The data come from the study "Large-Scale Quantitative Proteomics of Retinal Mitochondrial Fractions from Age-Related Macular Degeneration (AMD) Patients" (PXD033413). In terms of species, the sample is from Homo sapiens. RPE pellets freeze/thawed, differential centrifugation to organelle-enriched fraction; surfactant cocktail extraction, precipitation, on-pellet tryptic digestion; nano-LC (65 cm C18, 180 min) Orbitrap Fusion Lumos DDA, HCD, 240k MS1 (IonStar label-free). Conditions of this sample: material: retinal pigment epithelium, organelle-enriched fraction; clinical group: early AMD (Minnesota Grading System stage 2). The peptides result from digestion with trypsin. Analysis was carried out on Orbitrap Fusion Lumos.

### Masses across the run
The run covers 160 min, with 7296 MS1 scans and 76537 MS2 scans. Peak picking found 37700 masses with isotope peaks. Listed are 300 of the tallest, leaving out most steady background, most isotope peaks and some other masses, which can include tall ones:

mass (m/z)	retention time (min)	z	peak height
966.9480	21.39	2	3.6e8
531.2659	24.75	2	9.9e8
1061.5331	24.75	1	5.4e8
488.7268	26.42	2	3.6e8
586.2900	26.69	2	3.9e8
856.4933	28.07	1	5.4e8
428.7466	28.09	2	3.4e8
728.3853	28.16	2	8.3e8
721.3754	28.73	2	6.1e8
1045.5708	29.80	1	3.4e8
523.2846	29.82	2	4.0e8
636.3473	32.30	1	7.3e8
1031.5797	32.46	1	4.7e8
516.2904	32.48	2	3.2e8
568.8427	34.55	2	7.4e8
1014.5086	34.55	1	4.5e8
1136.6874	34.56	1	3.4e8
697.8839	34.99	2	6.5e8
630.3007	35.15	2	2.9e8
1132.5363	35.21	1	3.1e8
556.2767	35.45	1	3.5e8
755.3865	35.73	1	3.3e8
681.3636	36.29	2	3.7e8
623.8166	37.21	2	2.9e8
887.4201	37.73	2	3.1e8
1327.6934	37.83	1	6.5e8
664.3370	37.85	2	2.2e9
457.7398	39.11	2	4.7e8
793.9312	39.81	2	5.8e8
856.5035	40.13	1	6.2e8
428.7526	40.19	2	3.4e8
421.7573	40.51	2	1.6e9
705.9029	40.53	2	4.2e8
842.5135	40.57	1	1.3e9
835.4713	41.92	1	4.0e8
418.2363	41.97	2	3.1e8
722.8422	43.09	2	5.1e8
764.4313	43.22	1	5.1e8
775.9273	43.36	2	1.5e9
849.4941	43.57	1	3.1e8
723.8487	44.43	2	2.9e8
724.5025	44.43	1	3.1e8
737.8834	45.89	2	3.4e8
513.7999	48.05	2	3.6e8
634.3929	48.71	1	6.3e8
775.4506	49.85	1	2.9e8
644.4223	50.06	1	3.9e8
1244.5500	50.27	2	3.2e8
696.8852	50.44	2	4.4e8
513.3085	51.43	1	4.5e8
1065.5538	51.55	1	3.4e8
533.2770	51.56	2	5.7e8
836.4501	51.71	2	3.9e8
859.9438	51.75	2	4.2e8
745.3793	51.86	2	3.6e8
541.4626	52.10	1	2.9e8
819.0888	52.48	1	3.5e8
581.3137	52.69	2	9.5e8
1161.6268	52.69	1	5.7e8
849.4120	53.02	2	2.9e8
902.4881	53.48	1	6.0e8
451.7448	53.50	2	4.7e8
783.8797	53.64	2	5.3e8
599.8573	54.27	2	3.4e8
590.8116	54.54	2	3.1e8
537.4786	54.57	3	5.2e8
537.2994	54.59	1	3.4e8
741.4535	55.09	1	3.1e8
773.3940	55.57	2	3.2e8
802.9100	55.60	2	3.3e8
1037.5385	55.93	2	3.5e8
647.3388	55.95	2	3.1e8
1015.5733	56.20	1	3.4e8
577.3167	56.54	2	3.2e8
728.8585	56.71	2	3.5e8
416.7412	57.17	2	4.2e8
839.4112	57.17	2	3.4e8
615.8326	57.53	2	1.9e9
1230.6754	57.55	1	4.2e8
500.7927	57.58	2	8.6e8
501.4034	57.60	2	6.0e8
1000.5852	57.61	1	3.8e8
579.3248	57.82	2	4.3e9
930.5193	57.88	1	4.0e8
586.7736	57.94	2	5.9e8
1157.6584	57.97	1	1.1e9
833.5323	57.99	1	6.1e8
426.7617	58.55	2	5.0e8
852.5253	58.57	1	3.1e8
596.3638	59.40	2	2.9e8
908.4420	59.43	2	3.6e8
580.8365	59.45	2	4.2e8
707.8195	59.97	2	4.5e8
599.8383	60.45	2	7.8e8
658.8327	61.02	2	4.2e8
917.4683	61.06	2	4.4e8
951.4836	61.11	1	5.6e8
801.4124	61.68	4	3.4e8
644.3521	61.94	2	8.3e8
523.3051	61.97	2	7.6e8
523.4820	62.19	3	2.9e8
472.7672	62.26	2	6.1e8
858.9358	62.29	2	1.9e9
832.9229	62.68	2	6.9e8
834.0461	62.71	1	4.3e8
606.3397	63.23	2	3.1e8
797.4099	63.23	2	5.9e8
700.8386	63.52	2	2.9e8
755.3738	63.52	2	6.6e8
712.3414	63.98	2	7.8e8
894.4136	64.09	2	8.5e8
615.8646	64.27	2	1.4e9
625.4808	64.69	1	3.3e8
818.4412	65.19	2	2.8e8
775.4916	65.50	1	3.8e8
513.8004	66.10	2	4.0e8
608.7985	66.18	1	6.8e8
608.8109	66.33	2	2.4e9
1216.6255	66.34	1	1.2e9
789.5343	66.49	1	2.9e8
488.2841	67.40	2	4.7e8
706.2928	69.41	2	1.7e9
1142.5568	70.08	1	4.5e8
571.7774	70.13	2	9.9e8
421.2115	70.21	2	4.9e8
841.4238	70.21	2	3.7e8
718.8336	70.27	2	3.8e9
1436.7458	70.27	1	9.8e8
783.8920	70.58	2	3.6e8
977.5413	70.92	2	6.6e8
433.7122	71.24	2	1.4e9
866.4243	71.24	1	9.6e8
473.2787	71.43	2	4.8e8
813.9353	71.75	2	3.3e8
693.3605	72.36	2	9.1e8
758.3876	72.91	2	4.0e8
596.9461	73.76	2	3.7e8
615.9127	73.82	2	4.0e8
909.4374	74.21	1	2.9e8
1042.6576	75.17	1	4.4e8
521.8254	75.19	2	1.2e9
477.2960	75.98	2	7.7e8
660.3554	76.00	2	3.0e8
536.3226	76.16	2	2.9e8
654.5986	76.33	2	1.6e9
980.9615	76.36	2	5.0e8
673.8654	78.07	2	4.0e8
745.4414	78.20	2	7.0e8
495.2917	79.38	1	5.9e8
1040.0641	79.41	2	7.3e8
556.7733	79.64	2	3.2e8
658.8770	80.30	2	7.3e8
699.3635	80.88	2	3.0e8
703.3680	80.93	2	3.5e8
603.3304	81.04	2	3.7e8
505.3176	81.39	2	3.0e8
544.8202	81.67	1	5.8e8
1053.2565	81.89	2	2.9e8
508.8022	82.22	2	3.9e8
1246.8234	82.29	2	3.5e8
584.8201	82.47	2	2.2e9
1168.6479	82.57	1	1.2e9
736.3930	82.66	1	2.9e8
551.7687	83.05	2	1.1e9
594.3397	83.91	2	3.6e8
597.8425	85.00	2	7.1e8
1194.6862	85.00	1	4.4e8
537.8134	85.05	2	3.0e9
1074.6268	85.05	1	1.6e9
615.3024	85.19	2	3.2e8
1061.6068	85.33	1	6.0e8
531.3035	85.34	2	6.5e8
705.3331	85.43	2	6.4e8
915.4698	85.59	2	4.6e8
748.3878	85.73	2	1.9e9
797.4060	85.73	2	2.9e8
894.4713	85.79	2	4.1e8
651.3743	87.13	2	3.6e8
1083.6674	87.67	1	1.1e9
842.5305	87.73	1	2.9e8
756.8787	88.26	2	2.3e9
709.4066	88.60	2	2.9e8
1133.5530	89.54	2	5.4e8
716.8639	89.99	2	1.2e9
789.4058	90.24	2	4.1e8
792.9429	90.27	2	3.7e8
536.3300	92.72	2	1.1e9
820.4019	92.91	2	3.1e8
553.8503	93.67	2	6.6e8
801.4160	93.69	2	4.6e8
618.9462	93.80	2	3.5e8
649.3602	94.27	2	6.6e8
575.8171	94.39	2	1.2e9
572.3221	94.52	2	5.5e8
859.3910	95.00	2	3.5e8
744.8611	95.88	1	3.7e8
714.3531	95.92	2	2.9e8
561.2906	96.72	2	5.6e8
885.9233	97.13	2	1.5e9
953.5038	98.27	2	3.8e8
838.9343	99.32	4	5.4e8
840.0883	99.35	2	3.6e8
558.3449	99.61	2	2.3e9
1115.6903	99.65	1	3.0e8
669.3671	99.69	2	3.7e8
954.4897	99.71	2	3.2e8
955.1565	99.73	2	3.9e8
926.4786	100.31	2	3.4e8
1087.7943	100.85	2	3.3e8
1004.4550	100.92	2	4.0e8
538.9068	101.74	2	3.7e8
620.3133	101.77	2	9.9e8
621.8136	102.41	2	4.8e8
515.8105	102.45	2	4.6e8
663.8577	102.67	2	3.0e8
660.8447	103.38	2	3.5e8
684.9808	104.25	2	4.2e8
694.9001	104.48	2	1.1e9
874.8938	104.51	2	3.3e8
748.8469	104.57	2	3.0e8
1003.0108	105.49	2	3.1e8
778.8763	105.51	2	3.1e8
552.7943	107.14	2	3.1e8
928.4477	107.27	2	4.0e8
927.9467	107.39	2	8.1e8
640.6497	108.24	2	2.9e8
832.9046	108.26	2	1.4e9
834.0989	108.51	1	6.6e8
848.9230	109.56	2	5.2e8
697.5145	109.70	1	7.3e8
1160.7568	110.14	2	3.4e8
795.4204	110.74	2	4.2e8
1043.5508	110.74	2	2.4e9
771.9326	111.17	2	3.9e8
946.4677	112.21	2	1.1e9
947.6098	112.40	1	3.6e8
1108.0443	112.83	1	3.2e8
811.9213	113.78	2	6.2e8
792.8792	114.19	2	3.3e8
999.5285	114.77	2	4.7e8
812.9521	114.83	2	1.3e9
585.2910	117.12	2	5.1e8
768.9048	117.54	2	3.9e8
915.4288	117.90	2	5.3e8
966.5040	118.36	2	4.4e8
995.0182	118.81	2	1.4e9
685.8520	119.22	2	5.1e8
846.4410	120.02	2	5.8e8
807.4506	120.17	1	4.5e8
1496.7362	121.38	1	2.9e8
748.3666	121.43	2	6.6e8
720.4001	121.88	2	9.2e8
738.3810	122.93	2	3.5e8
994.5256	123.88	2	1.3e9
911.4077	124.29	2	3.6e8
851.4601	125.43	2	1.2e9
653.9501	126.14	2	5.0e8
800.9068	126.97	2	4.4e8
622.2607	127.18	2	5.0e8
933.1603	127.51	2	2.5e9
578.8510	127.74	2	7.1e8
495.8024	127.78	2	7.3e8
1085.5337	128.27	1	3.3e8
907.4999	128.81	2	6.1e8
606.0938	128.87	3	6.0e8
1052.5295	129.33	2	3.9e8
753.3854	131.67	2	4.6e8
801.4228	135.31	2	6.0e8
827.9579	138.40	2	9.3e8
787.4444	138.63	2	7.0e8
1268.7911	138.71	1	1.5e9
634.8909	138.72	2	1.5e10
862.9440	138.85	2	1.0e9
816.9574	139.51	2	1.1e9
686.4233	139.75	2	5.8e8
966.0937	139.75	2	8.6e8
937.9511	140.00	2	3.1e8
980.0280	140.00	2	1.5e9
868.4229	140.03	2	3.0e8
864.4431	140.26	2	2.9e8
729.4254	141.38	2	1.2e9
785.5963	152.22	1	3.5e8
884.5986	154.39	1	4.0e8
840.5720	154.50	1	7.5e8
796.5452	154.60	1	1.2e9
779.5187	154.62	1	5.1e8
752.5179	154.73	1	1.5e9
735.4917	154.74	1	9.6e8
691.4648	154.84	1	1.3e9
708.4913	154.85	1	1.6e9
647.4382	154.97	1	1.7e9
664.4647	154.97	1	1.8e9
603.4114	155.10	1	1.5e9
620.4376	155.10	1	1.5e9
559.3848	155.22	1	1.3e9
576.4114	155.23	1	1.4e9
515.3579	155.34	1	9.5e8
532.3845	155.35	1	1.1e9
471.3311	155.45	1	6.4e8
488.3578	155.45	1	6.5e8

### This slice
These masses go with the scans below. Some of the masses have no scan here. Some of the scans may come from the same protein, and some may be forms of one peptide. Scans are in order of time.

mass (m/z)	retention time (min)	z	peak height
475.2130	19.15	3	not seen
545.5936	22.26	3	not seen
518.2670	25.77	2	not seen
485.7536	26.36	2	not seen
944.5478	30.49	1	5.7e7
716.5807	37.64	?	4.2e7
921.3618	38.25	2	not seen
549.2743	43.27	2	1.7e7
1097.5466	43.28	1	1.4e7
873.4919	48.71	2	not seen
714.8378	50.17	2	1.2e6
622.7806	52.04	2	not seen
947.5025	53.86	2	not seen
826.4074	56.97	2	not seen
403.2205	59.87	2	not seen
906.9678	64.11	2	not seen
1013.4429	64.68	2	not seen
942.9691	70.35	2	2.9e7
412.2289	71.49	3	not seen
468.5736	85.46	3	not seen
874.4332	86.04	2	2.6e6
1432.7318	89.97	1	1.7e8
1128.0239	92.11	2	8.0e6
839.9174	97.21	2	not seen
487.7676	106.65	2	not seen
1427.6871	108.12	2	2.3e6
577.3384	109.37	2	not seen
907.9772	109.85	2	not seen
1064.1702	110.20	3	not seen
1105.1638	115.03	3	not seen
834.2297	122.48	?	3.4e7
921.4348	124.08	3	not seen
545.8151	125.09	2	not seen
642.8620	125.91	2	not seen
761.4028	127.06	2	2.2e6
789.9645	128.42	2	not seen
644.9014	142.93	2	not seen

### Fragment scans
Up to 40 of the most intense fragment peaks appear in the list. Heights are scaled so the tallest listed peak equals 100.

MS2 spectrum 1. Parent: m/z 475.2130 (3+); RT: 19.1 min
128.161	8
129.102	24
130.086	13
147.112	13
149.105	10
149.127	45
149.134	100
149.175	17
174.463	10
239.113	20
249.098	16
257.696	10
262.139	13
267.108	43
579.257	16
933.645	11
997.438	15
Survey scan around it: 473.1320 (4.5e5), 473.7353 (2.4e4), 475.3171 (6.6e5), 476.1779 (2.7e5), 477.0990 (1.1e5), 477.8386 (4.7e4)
Likeliest peptide: HEPVNHSDM[Oxidation]VDK (90%)
Source protein: Unconventional myosin-VIIa (MYO7A, Q13402)
What each peak is:
147.112	y1
262.139	y2
579.257	y10++
267.108	b2
129.102	y1-H2O
130.086	y1-NH3
249.098	b2-H2O
239.113	a2

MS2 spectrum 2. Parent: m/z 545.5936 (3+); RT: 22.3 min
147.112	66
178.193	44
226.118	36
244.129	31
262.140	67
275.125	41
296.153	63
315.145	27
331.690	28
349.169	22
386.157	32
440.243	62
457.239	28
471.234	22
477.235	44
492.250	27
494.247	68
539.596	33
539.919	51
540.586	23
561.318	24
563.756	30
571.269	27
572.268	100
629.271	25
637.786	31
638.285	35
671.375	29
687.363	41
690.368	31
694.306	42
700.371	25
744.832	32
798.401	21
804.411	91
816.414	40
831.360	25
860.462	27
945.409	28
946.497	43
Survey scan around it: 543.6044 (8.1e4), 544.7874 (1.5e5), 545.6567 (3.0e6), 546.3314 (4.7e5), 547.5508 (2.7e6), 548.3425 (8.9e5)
Likeliest peptide: ARHEPVNHSDMVDK (99%)
Source protein: Unconventional myosin-VIIa (MYO7A, Q13402)
What each peak is:
147.112	y1
262.140	y2
492.250	y4
694.306	y6
831.360	y7
945.409	y8
571.269	y10++
494.247	b4
296.153	b5++
690.368	b6
804.411	b7
471.234	b8++
572.268	b10++
637.786	b11++
744.832	b13++
244.129	y2-H2O
563.756	b10-NH3++
629.271	b11-NH3++
539.596	parent-H2O+++
539.919	parent-NH3+++
638.285	b11++ 13C

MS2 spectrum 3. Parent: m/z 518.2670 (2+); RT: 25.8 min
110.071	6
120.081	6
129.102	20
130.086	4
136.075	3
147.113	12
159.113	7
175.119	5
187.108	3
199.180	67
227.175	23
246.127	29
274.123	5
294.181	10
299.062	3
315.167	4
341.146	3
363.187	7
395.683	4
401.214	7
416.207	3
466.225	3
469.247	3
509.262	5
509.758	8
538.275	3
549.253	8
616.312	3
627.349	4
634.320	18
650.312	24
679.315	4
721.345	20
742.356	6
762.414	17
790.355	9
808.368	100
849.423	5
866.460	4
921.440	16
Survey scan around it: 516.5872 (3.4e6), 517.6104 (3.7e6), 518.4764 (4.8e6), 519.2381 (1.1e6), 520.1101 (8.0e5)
Likeliest peptide: C[Carbamidomethyl]IKPNEFK (98%)
Source protein: Unconventional myosin-VIIa (MYO7A, Q13402)
What each peak is:
147.113	y1
294.181	y2
634.320	y5
762.414	y6
274.123	b2
742.356	b6
129.102	y1-H2O
130.086	y1-NH3
616.312	y5-H2O
246.127	a2
509.262	parent-H2O++
509.758	parent-NH3++
341.146	int PNE
120.081	imm(F)

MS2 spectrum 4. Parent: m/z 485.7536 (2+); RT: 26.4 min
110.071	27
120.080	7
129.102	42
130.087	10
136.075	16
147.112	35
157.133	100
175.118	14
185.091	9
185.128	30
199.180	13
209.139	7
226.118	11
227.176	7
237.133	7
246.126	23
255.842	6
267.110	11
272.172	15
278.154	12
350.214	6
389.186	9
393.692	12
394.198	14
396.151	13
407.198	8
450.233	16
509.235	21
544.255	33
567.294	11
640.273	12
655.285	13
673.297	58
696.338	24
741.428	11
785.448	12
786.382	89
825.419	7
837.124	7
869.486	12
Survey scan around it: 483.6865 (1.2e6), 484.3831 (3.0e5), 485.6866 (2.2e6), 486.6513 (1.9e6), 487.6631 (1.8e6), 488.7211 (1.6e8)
Likeliest peptide: ALIEHEMK (99%)
Source protein: Acyl-protein thioesterase 2 (LYPLA2, O95372)
What each peak is:
147.112	y1
278.154	y2
407.198	y3
544.255	y4
673.297	y5
786.382	y6
393.692	y6++
450.233	y7++
185.128	b2
129.102	y1-H2O
130.087	y1-NH3
389.186	y3-H2O
655.285	y5-H2O
157.133	a2
199.180	int LI-CO
227.176	int LI
267.110	int EH
396.151	int EHE
509.235	int IEHE
110.071	imm(H)

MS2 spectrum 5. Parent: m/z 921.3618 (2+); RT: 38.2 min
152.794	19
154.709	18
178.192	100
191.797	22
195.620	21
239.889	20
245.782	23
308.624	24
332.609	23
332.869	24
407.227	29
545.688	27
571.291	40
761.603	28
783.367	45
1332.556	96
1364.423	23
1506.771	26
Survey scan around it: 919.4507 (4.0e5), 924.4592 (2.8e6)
Likeliest peptide: ADYC[Carbamidomethyl]PEC[Carbamidomethyl]YPDNPANR (60%)
Source protein: Torsin-1A-interacting protein 2, isoform IFRG15 (TOR1AIP2, Q9H496), if the peptide is right
What each peak is:
571.291	y5
783.367	y7
1332.556	y11

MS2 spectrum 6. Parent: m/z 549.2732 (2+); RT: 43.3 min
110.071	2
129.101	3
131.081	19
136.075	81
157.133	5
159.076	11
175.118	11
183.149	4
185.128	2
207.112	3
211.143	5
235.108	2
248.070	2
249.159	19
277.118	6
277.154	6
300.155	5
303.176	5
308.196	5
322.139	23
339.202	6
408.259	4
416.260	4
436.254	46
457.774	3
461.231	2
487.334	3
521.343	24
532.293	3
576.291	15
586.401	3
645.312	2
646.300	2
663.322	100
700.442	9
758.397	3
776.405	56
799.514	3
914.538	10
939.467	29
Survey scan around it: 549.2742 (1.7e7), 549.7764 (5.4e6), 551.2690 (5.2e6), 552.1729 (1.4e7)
Likeliest peptide: SAYLSC[Carbamidomethyl]LQR (99%)
Source protein: Coiled-coil domain-containing protein 127 (CCDC127, Q96BQ5)
What each peak is:
175.118	y1
303.176	y2
416.260	y3
576.291	y4
663.322	y5
776.405	y6
939.467	y7
159.076	b2
322.139	b3
645.312	y5-H2O
646.300	y5-NH3
758.397	y6-H2O
461.231	y7-H2O++
131.081	a2
207.112	int AY-CO
235.108	int AY
248.070	int SC[Carbamidomethyl]
249.159	int YL-CO
277.154	int YL
136.075	imm(Y)
Probably mixed in: ALDVNVALRK/2 at m/z 549.83, with b2 185.128, b3 300.155, y4 487.334, y5 586.401, y6 700.442, y7 799.514, y8 914.538

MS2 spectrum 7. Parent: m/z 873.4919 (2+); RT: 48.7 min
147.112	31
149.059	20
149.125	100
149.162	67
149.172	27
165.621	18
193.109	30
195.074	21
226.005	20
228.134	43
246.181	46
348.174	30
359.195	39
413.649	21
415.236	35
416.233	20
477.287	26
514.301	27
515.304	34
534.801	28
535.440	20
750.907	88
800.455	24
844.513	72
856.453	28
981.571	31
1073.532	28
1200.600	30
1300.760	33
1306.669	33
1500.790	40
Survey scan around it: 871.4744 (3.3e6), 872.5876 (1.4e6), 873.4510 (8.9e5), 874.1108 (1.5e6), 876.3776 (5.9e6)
Likeliest peptide: LGLRPGIHHSLFGDVK (90%)
Source protein: Melanoma-associated antigen D2 (MAGED2, Q9UNF1)
What each peak is:
147.112	y1
246.181	y2
1306.669	y12
844.513	b8
981.571	b9
534.801	b10++
1500.790	b14
750.907	b14++
800.455	b15++

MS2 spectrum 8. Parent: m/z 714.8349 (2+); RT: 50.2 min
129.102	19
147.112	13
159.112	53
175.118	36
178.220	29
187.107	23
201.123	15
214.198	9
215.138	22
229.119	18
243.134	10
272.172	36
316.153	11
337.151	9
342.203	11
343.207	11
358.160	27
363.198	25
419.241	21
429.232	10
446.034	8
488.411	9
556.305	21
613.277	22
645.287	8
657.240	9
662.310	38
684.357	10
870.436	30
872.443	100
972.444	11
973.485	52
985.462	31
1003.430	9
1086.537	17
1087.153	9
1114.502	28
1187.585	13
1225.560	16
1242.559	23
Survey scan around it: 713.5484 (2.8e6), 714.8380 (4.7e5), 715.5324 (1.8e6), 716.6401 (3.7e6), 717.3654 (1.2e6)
Likeliest peptide: SVQEDWQHFPR (99%)
Source protein: Rho guanine nucleotide exchange factor 12 (ARHGEF12, Q9NZN5)
What each peak is:
175.118	y1
272.172	y2
419.241	y3
556.305	y4
684.357	y5
870.436	y6
985.462	y7
1114.502	y8
1242.559	y9
187.107	b2
613.277	y9-NH3++
662.310	y10-H2O++
159.112	a2
Probably mixed in: IEDVTPIPSDSTR/2 at m/z 715.36, with b2 243.134, b3 358.160, y3 363.198, y8 872.443, y11 1187.585

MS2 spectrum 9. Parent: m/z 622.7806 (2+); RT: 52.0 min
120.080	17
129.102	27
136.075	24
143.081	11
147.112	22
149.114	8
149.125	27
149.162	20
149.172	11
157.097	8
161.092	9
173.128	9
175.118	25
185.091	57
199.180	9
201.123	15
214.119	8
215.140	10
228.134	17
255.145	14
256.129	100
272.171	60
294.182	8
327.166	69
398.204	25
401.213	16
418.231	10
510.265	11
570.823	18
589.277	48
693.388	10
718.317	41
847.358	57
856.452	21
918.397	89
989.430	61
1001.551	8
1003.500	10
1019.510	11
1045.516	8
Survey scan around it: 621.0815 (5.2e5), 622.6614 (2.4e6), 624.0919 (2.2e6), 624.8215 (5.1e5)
Likeliest peptide: [Acetyl]-AAAAAEEGMEPR (99%)
Source protein: Chloride channel protein 2 (CLCN2, P51788)
What each peak is:
175.118	y1
272.171	y2
401.213	y3
589.277	y5
718.317	y6
847.358	y7
918.397	y8
989.430	y9
185.091	b2
256.129	b3
327.166	b4
398.204	b5
255.145	y2-NH3
157.097	a2
228.134	a3
143.081	int AA
214.119	int AAA

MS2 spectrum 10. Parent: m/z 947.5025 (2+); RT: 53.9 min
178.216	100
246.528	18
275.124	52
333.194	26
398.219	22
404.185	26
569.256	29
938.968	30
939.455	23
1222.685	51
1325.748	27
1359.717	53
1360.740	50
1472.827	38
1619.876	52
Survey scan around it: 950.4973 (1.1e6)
Likeliest peptide: HHFLHSLALLGVPHC[Carbamidomethyl]R (90%)
Source protein: Transmembrane protein 256 (TMEM256, Q8N2U0)
What each peak is:
569.256	y4
1222.685	y11
1359.717	y12
1472.827	y13
1619.876	y14
275.124	b2
1325.748	b12
404.185	b3-H2O
398.219	int HFL

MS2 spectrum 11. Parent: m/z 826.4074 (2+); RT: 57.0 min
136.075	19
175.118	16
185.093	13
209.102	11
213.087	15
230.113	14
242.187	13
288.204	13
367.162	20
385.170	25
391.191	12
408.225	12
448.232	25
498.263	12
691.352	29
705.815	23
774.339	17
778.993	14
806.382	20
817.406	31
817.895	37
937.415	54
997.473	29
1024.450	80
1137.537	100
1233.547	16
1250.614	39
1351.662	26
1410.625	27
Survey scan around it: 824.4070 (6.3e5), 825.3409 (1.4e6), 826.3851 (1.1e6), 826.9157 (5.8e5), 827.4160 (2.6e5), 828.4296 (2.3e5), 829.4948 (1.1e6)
Likeliest peptide: QTATILSMDKDC[Carbamidomethyl]LR (99%)
Source protein: GTP-binding protein 1 (GTPBP1, O00178)
What each peak is:
175.118	y1
288.204	y2
448.232	y3
691.352	y5
806.382	y6
937.415	y7
1024.450	y8
1137.537	y9
1250.614	y10
1351.662	y11
230.113	b2
213.087	b2-NH3
385.170	b4-NH3
817.406	parent-H2O++
817.895	parent-NH3++

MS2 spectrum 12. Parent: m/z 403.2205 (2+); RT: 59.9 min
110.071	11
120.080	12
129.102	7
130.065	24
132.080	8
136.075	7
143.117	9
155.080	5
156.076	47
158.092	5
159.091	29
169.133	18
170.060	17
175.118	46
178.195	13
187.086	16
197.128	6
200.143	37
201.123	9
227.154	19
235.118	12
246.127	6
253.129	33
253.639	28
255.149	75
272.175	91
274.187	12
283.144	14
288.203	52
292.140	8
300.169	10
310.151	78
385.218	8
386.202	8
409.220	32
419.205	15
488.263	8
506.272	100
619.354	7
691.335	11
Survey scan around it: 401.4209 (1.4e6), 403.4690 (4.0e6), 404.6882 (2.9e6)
Likeliest peptide: WLPVGPH (99%)
Source protein: Thiol S-methyltransferase TMT1B (TMT1B, Q6UX53)
What each peak is:
156.076	y1
253.129	y2
310.151	y3
409.220	y4
506.272	y5
253.639	y5++
619.354	y6
300.169	b2
235.118	y2-H2O
292.140	y3-H2O
272.175	a2
155.080	int GP
169.133	int PV-CO
197.128	int PV
110.071	imm(H)
159.091	imm(W)

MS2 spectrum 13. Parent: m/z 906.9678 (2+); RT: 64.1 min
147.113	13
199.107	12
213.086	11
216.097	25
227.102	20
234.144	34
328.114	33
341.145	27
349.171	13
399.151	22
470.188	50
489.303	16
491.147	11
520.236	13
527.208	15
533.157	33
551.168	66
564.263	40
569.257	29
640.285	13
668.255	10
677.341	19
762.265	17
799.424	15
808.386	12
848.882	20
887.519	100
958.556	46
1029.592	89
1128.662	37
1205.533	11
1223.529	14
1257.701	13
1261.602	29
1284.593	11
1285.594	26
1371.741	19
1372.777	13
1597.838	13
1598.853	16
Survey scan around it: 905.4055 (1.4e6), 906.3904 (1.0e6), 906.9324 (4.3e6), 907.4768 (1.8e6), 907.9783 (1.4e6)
Likeliest peptide: SQPENEVAAPTSLTQIK (99%)
Source protein: A-kinase anchor protein 6 (AKAP6, Q13023)
What each peak is:
147.113	y1
489.303	y4
887.519	y8
958.556	y9
1029.592	y10
1128.662	y11
1257.701	y12
1371.741	y13
1597.838	y15
799.424	y15++
216.097	b2
668.255	b6-NH3
341.145	int PEN
470.188	int PENE
569.257	int PENEV
1598.853	y15 13C

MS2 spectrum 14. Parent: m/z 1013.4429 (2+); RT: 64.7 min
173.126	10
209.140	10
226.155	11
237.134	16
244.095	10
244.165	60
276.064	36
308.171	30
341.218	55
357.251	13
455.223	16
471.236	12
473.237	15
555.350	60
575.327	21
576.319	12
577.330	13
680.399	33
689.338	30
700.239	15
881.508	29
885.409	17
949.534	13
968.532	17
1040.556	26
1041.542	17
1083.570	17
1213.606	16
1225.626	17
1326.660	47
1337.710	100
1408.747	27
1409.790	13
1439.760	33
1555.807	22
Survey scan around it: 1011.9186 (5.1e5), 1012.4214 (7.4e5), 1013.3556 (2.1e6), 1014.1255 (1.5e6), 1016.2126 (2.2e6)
Likeliest peptide: DC[Carbamidomethyl]FNYNEDSPTQPTLPK (99%)
Source protein: A-kinase anchor protein 6 (AKAP6, Q13023)
What each peak is:
244.165	y2
357.251	y3
555.350	y5
881.508	y8
968.532	y9
1083.570	y10
1326.660	y12
276.064	b2
700.239	b5
226.155	y2-H2O
Probably mixed in: VHAYFAPVTPPTAVAGSGQR/2 at m/z 1013.53, with b2 237.134, b3 308.171, b4 471.236, b6 689.338, y14 1337.710, y15 1408.747

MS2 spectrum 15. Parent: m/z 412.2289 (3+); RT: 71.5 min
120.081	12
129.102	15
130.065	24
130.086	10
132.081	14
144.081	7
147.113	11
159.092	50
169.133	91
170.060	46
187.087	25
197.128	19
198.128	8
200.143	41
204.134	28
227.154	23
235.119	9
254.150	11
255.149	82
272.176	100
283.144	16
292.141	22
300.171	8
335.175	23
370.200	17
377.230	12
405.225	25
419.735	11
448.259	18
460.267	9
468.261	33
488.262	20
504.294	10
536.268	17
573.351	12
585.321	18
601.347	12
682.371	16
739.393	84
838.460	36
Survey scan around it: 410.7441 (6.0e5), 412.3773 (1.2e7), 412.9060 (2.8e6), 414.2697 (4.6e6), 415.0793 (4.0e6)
Compared with scan 12, the neutral mass is about 429.24 Da heavier. The peaks in common include that scan's b2. Moved by the same mass, divided by the ion's charge: scan 12's y1 to 585.321 (y5 here), y2 to 682.371 (y6 here), y3 to 739.393 (y7 here), y4 to 838.460 (y8 here), y5++ to 468.261 (y9++ here).
Likeliest peptide: WLPVGPHIMGK (99%)
Source protein: Thiol S-methyltransferase TMT1B (TMT1B, Q6UX53)
What each peak is:
147.113	y1
204.134	y2
335.175	y3
448.259	y4
585.321	y5
682.371	y6
739.393	y7
370.200	y7++
838.460	y8
419.735	y8++
468.261	y9++
300.171	b2
129.102	y1-H2O
130.086	y1-NH3
272.176	a2
169.133	int PV-CO
197.128	int PV
235.119	int PH
254.150	int PVG
292.141	int GPH
405.225	int GPHI
488.262	int PVGPH
536.268	int PHIMG
601.347	int PVGPHI
159.092	imm(W)

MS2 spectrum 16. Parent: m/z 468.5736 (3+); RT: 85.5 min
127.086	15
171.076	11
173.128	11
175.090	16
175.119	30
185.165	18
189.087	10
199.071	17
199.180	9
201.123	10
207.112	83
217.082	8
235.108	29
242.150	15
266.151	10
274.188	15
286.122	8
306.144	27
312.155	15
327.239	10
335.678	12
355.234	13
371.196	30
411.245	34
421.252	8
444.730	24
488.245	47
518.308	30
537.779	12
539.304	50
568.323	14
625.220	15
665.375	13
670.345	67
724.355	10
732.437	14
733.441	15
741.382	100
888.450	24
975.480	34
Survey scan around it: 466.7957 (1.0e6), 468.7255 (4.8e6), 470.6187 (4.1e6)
Likeliest peptide: ESLVSFAMQHVR (99%)
Source protein: DnaJ homolog subfamily C member 10 (DNAJC10, Q8IXB1)
What each peak is:
175.119	y1
274.188	y2
411.245	y3
539.304	y4
670.345	y5
335.678	y5++
741.382	y6
371.196	y6++
888.450	y7
444.730	y7++
975.480	y8
488.245	y8++
537.779	y9++
217.082	b2
724.355	y6-NH3
199.071	b2-H2O
312.155	b3-H2O
189.087	a2
173.128	int SL-CO
201.123	int SL
207.112	int SF-CO
235.108	int SF
306.144	int SFA

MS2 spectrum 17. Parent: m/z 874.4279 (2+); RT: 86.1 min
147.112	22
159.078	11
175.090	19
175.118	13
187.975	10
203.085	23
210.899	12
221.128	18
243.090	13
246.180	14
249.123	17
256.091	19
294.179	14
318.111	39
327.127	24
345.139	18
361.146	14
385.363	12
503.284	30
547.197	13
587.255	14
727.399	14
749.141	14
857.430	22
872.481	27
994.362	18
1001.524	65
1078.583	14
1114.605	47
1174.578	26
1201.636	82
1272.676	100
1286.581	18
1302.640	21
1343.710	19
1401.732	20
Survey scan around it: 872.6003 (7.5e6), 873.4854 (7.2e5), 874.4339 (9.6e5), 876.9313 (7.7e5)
Likeliest peptide: MADSAASLEQQLEQVK (99%)
Source protein: Golgin subfamily A member 3 (GOLGA3, Q08378)
What each peak is:
147.112	y1
246.180	y2
503.284	y4
872.481	y7
1001.524	y8
1114.605	y9
1201.636	y10
1272.676	y11
1343.710	y12
203.085	b2
318.111	b3
727.399	y6-NH3
175.090	a2
159.078	int SA
345.139	int ADSA

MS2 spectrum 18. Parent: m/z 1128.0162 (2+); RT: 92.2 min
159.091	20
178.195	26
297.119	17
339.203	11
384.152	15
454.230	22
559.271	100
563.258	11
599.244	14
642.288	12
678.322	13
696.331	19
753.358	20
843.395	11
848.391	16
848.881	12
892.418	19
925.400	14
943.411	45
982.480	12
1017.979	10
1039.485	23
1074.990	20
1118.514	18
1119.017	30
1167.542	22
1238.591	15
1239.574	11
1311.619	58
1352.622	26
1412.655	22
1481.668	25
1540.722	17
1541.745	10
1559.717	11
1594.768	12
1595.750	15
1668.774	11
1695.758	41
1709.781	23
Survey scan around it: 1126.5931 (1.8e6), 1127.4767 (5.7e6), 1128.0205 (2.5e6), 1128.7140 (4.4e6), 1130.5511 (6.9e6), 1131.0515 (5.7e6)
Likeliest peptide: ETWKDLENAQFSEIQMER at M+1 (70%)
Source protein: Thiol S-methyltransferase TMT1B (TMT1B, Q6UX53), if the peptide is right
What each peak is:
563.258	y4
892.418	y7
1039.485	y8
1167.542	y9
1238.591	y10
1352.622	y11
1481.668	y12
1594.768	y13
1709.781	y14
642.288	b5-H2O
1118.514	parent-H2O++
1119.017	parent-NH3++
159.091	imm(W)

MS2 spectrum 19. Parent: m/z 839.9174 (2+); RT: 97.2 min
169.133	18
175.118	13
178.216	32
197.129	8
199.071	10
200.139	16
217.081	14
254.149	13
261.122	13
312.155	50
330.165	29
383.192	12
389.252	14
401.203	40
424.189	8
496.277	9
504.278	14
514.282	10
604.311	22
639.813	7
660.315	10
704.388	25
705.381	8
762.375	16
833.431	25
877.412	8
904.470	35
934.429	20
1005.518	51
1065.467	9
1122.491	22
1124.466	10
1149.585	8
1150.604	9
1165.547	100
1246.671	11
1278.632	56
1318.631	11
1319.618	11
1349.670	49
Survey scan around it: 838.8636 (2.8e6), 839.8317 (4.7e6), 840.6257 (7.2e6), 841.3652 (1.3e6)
Likeliest peptide: DTIALC[Carbamidomethyl]TAESIDTLR (99%)
Source protein: Phospholipid-transporting ATPase IG (ATP11C, Q8NB49)
What each peak is:
175.118	y1
389.252	y3
504.278	y4
704.388	y6
833.431	y7
904.470	y8
1005.518	y9
1165.547	y10
1278.632	y11
639.813	y11++
1349.670	y12
217.081	b2
330.165	b3
401.203	b4
514.282	b5
199.071	b2-H2O
312.155	b3-H2O
383.192	b4-H2O
496.277	b5-H2O

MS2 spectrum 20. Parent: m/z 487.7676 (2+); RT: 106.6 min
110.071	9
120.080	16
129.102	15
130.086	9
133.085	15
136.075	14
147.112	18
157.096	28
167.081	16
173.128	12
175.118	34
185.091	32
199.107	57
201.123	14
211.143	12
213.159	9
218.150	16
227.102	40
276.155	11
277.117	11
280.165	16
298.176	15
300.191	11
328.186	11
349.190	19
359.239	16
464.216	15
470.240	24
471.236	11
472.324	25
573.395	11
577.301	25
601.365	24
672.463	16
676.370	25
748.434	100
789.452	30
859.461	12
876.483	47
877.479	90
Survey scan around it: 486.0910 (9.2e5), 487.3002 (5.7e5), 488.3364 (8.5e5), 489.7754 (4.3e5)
Likeliest peptide: PEFELLAR (99%)
Source protein: DnaJ homolog subfamily C member 10 (DNAJC10, Q8IXB1)
What each peak is:
175.118	y1
359.239	y3
472.324	y4
601.365	y5
748.434	y6
877.479	y7
227.102	b2
859.461	y7-H2O
199.107	a2
277.117	int EF
120.080	imm(F)

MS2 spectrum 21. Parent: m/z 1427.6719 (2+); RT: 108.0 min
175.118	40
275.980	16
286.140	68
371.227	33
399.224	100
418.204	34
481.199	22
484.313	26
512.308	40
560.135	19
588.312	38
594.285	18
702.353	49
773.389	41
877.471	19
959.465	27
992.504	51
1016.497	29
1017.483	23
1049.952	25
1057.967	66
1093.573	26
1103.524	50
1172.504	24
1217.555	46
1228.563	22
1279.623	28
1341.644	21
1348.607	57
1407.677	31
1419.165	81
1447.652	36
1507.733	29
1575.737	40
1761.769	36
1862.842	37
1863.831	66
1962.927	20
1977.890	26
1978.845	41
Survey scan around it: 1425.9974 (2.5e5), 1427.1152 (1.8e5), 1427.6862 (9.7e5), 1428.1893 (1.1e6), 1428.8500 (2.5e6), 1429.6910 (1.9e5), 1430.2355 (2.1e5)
Likeliest peptide: GDLIILDHDTGEQVMNSGWANGINER (99%)
Source protein: Unconventional myosin-VIIa (MYO7A, Q13402)
What each peak is:
175.118	y1
418.204	y3
588.312	y5
702.353	y6
773.389	y7
959.465	y8
1016.497	y9
1103.524	y10
1217.555	y11
1348.607	y12
1447.652	y13
1575.737	y14
1761.769	y16
1862.842	y17
1977.890	y18
1057.967	y19++
1228.563	y22++
1341.644	y24++
286.140	b3
399.224	b4
512.308	b5
877.471	b8
992.504	b9
1279.623	b12
1407.677	b13
371.227	a4
484.313	a5
1419.165	parent-NH3++
1863.831	y17 13C

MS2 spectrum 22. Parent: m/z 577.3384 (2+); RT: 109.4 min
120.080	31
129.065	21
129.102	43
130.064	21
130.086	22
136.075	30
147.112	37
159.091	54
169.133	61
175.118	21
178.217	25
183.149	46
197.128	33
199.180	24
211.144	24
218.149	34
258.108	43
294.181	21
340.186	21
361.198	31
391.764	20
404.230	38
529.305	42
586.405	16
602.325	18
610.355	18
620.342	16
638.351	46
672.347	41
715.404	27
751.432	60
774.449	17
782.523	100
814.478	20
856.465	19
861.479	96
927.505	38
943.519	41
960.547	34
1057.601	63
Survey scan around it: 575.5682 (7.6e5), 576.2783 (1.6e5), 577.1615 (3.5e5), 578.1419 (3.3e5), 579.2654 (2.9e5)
Likeliest peptide: ILAALPVDWR (99%)
Source protein: Equilibrative nucleoside transporter 4 (SLC29A4, Q7RTT9)
What each peak is:
175.118	y1
361.198	y2
672.347	y5
856.465	y7
927.505	y8
199.180	a2
159.091	imm(W)

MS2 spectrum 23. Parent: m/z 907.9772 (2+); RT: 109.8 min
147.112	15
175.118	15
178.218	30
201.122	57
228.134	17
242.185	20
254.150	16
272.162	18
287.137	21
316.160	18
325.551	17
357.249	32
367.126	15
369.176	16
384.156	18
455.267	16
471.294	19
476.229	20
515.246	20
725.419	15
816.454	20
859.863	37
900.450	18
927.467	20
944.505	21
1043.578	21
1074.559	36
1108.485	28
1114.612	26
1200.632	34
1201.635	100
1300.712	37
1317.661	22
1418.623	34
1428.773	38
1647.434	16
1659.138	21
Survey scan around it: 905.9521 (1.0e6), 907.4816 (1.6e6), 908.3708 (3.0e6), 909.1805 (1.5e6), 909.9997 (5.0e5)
Likeliest peptide: not identified

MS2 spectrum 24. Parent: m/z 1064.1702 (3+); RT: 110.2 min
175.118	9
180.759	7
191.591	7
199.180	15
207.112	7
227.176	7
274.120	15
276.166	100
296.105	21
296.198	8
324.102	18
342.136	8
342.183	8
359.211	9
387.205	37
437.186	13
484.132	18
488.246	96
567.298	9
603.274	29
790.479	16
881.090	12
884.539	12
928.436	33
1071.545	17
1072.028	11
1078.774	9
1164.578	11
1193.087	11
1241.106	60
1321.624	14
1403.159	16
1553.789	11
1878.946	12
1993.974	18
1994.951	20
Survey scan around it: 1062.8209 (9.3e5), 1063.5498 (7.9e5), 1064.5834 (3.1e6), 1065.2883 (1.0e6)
Likeliest peptide: LLC[Carbamidomethyl]YC[Carbamidomethyl]PGGQAGGAQQGFLLRDPLDDPDTR (90%)
Source protein: UMP-CMP kinase 2, mitochondrial (CMPK2, Q5EBM0)
What each peak is:
175.118	y1
276.166	y2
488.246	y4
603.274	y5
928.436	y8
1241.106	y24++
227.176	b2
387.205	b3
199.180	a2
359.211	a3
274.120	int LC[Carbamidomethyl]
296.105	int C[Carbamidomethyl]Y-CO
324.102	int C[Carbamidomethyl]Y
437.186	int LC[Carbamidomethyl]Y
484.132	int C[Carbamidomethyl]YC[Carbamidomethyl]

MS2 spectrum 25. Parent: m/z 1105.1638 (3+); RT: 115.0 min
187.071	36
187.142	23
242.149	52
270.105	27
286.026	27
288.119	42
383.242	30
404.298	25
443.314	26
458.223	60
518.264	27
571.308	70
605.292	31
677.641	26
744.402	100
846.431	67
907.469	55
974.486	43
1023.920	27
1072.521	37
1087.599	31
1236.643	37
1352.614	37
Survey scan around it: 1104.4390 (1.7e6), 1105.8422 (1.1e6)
Likeliest peptide: GETIQNIDDWELSEMNSDSEIYPTYHVK (60%)
Source protein: A-kinase anchor protein 6 (AKAP6, Q13023), if the peptide is right
What each peak is:
383.242	y3
744.402	y6
907.469	y7
1236.643	y10
187.071	b2
288.119	b3
270.105	b3-H2O

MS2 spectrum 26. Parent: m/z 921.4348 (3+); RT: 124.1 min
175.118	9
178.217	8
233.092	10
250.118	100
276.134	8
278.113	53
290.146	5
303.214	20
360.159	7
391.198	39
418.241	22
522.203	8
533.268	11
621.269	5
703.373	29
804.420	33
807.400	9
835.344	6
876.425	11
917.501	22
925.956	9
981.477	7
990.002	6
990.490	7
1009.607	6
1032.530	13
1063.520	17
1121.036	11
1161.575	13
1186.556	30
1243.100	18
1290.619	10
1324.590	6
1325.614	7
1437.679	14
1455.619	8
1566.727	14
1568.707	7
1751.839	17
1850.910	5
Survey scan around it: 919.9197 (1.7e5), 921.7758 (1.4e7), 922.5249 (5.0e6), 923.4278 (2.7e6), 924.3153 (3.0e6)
Likeliest peptide: NYIMDFQVGKEFEEDLTGIDDRK (99%)
Source protein: Retinol-binding protein 1 (RBP1, P09455)
What each peak is:
303.214	y2
418.241	y3
533.268	y4
703.373	y6
804.420	y7
917.501	y8
1032.530	y9
1161.575	y10
1290.619	y11
1437.679	y12
1566.727	y13
1751.839	y15
876.425	y15++
1850.910	y16
925.956	y16++
1063.520	y18++
1121.036	y19++
1186.556	y20++
1243.100	y21++
278.113	b2
391.198	b3
1325.614	b11
981.477	y17-NH3++
250.118	a2
276.134	int FQ
360.159	int IMD
522.203	int MDFQ

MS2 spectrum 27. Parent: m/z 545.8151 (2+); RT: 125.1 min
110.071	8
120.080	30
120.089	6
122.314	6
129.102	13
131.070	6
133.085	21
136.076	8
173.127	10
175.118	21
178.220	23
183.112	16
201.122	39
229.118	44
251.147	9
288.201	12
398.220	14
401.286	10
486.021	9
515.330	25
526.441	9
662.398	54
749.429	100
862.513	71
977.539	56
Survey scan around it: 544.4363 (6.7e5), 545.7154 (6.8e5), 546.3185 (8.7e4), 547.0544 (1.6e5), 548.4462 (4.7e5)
Likeliest peptide: LDISFNLLR (99%)
Source protein: Protein phosphatase 1 regulatory subunit 7 (PPP1R7, Q15435)
What each peak is:
175.118	y1
288.201	y2
401.286	y3
515.330	y4
662.398	y5
749.429	y6
862.513	y7
977.539	y8
229.118	b2
201.122	a2
120.080	imm(F)

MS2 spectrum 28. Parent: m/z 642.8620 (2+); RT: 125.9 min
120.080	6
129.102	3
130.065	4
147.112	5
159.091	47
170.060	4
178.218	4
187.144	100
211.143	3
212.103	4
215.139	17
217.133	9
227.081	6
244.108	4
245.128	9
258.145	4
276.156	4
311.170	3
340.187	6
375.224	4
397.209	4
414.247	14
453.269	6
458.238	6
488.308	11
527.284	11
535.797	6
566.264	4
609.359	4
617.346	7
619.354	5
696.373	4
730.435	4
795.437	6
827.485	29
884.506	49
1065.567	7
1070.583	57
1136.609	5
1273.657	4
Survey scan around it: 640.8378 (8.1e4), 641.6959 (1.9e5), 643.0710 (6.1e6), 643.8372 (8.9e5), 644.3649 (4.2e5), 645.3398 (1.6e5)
Likeliest peptide: TIWGPLELVEK (99%)
Source protein: RUN and FYVE domain-containing protein 2 (RUFY2, Q8WXA3)
What each peak is:
147.112	y1
276.156	y2
375.224	y3
488.308	y4
617.346	y5
730.435	y6
827.485	y7
414.247	y7++
884.506	y8
1070.583	y9
535.797	y9++
215.139	b2
458.238	b4
129.102	y1-H2O
258.145	y2-H2O
527.284	y9-NH3++
187.144	a2
211.143	int PL
244.108	int WG
340.187	int PLE
397.209	int GPLE
453.269	int PLEL
159.091	imm(W)

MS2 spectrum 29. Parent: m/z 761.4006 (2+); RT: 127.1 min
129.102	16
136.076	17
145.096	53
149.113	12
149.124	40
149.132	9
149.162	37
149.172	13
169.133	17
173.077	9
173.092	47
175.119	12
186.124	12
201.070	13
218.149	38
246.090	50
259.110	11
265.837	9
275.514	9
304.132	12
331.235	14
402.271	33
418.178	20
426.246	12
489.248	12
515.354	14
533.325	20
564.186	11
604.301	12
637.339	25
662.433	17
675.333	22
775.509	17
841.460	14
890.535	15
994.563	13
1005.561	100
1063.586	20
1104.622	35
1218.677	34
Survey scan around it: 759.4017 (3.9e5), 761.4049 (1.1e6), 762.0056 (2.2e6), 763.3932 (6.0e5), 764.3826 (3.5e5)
Likeliest peptide: TAMNVN[Deamidated]DLFLAIAK (99%)
Source protein: Ras-related protein Rab-5B (RAB5B, P61020)
What each peak is:
218.149	y2
331.235	y3
402.271	y4
515.354	y5
662.433	y6
775.509	y7
890.535	y8
1005.561	y9
1104.622	y10
1218.677	y11
173.092	b2
304.132	b3
418.178	b4
129.102	y1-H2O
145.096	a2
246.090	int MN

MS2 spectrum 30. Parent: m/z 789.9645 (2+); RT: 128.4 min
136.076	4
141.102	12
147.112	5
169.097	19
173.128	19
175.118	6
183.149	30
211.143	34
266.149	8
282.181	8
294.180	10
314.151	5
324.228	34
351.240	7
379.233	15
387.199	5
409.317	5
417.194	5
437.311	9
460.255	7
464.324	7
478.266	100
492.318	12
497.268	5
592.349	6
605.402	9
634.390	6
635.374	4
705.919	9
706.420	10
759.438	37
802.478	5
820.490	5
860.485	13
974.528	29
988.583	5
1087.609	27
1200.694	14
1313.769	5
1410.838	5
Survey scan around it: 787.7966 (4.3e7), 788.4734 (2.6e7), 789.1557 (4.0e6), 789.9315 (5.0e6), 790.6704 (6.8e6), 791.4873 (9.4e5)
Likeliest peptide: PAPLLLNTPAIPSFK (99%)
Source protein: Alpha-methylacyl-CoA racemase (AMACR, Q9UHK6)
What each peak is:
147.112	y1
294.180	y2
478.266	y4
759.438	y7
860.485	y8
974.528	y9
1087.609	y10
1200.694	y11
1313.769	y12
1410.838	y13
705.919	y13++
169.097	b2
266.149	b3
379.233	b4
492.318	b5
605.402	b6
820.490	b8
988.583	b10
460.255	y4-H2O
802.478	b8-H2O
141.102	a2
351.240	a4
464.324	a5
183.149	int PL-CO
211.143	int PL
282.181	int APL
324.228	int PLL
437.311	int PLLL
706.420	y13++ 13C

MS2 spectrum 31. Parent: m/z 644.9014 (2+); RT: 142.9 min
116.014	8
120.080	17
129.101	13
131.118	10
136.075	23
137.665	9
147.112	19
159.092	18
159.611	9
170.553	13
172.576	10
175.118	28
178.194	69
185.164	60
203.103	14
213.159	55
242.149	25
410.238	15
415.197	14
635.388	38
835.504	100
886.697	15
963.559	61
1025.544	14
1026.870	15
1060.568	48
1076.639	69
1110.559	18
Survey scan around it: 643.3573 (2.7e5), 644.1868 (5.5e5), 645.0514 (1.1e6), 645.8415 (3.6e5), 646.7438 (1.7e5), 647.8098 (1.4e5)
Likeliest peptide: LVLQSLFSLIR (99%)
Source protein: Consortin (CNST, Q6PJW8)
What each peak is:
175.118	y1
635.388	y5
835.504	y7
963.559	y8
1076.639	y9
213.159	b2
185.164	a2
242.149	int LQ
120.080	imm(F)

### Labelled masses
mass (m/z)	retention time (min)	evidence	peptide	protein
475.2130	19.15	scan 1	HEPVNHSDM[Oxidation]VDK	MYO7A
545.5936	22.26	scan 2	ARHEPVNHSDMVDK	MYO7A
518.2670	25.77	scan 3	C[Carbamidomethyl]IKPNEFK	MYO7A
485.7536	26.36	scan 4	ALIEHEMK	LYPLA2
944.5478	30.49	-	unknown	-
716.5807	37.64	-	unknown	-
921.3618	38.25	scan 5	ADYC[Carbamidomethyl]PEC[Carbamidomethyl]YPDNPANR (uncertain)	TOR1AIP2, if the peptide is right
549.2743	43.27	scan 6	SAYLSC[Carbamidomethyl]LQR	CCDC127
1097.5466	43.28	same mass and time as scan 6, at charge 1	SAYLSC[Carbamidomethyl]LQR	CCDC127
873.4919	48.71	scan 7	LGLRPGIHHSLFGDVK	MAGED2
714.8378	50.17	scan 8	SVQEDWQHFPR	ARHGEF12
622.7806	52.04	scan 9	[Acetyl]-AAAAAEEGMEPR	CLCN2
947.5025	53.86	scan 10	HHFLHSLALLGVPHC[Carbamidomethyl]R	TMEM256
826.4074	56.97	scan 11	QTATILSMDKDC[Carbamidomethyl]LR	GTPBP1
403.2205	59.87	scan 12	WLPVGPH	TMT1B
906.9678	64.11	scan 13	SQPENEVAAPTSLTQIK	AKAP6
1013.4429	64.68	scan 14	DC[Carbamidomethyl]FNYNEDSPTQPTLPK	AKAP6
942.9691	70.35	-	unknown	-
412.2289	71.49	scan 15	WLPVGPHIMGK	TMT1B
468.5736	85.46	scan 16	ESLVSFAMQHVR	DNAJC10
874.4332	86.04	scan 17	MADSAASLEQQLEQVK	GOLGA3
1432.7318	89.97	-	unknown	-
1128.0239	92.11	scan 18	ETWKDLENAQFSEIQMER at M+1 (uncertain)	TMT1B, if the peptide is right
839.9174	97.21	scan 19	DTIALC[Carbamidomethyl]TAESIDTLR	ATP11C
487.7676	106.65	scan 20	PEFELLAR	DNAJC10
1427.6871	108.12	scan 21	GDLIILDHDTGEQVMNSGWANGINER	MYO7A
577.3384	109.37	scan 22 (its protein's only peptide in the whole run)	ILAALPVDWR	SLC29A4 (rests on one peptide)
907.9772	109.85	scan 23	unknown	-
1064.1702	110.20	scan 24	LLC[Carbamidomethyl]YC[Carbamidomethyl]PGGQAGGAQQGFLLRDPLDDPDTR	CMPK2
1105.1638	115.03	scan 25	GETIQNIDDWELSEMNSDSEIYPTYHVK (uncertain)	AKAP6, if the peptide is right
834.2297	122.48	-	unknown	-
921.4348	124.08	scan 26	NYIMDFQVGKEFEEDLTGIDDRK	RBP1
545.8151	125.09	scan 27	LDISFNLLR	PPP1R7
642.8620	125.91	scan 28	TIWGPLELVEK	RUFY2
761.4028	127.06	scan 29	TAMNVN[Deamidated]DLFLAIAK	RAB5B
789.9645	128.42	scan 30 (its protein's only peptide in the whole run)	PAPLLLNTPAIPSFK	AMACR (rests on one peptide)
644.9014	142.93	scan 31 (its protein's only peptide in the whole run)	LVLQSLFSLIR	CNST (rests on one peptide)

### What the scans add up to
- Scans 1, 2, 3 and 21: 4 peptides of Unconventional myosin-VIIa (MYO7A, Q13402). These scans cover residues 635-642, 932-945 and 1630-1655 of its 2215 residues.
- Scans 12 and 15: 2 peptides of Thiol S-methyltransferase TMT1B (TMT1B, Q6UX53). These scans cover residues 231-241 of its 244 residues. Scan 18 may belong here too.
- Scans 13 and 14: 2 peptides of A-kinase anchor protein 6 (AKAP6, Q13023). These scans cover residues 375-391 and 2075-2091 of its 2319 residues. Scan 25 may belong here too.
- Scans 16 and 20: 2 peptides of DnaJ homolog subfamily C member 10 (DNAJC10, Q8IXB1). These scans cover residues 223-234 and 708-715 of its 793 residues.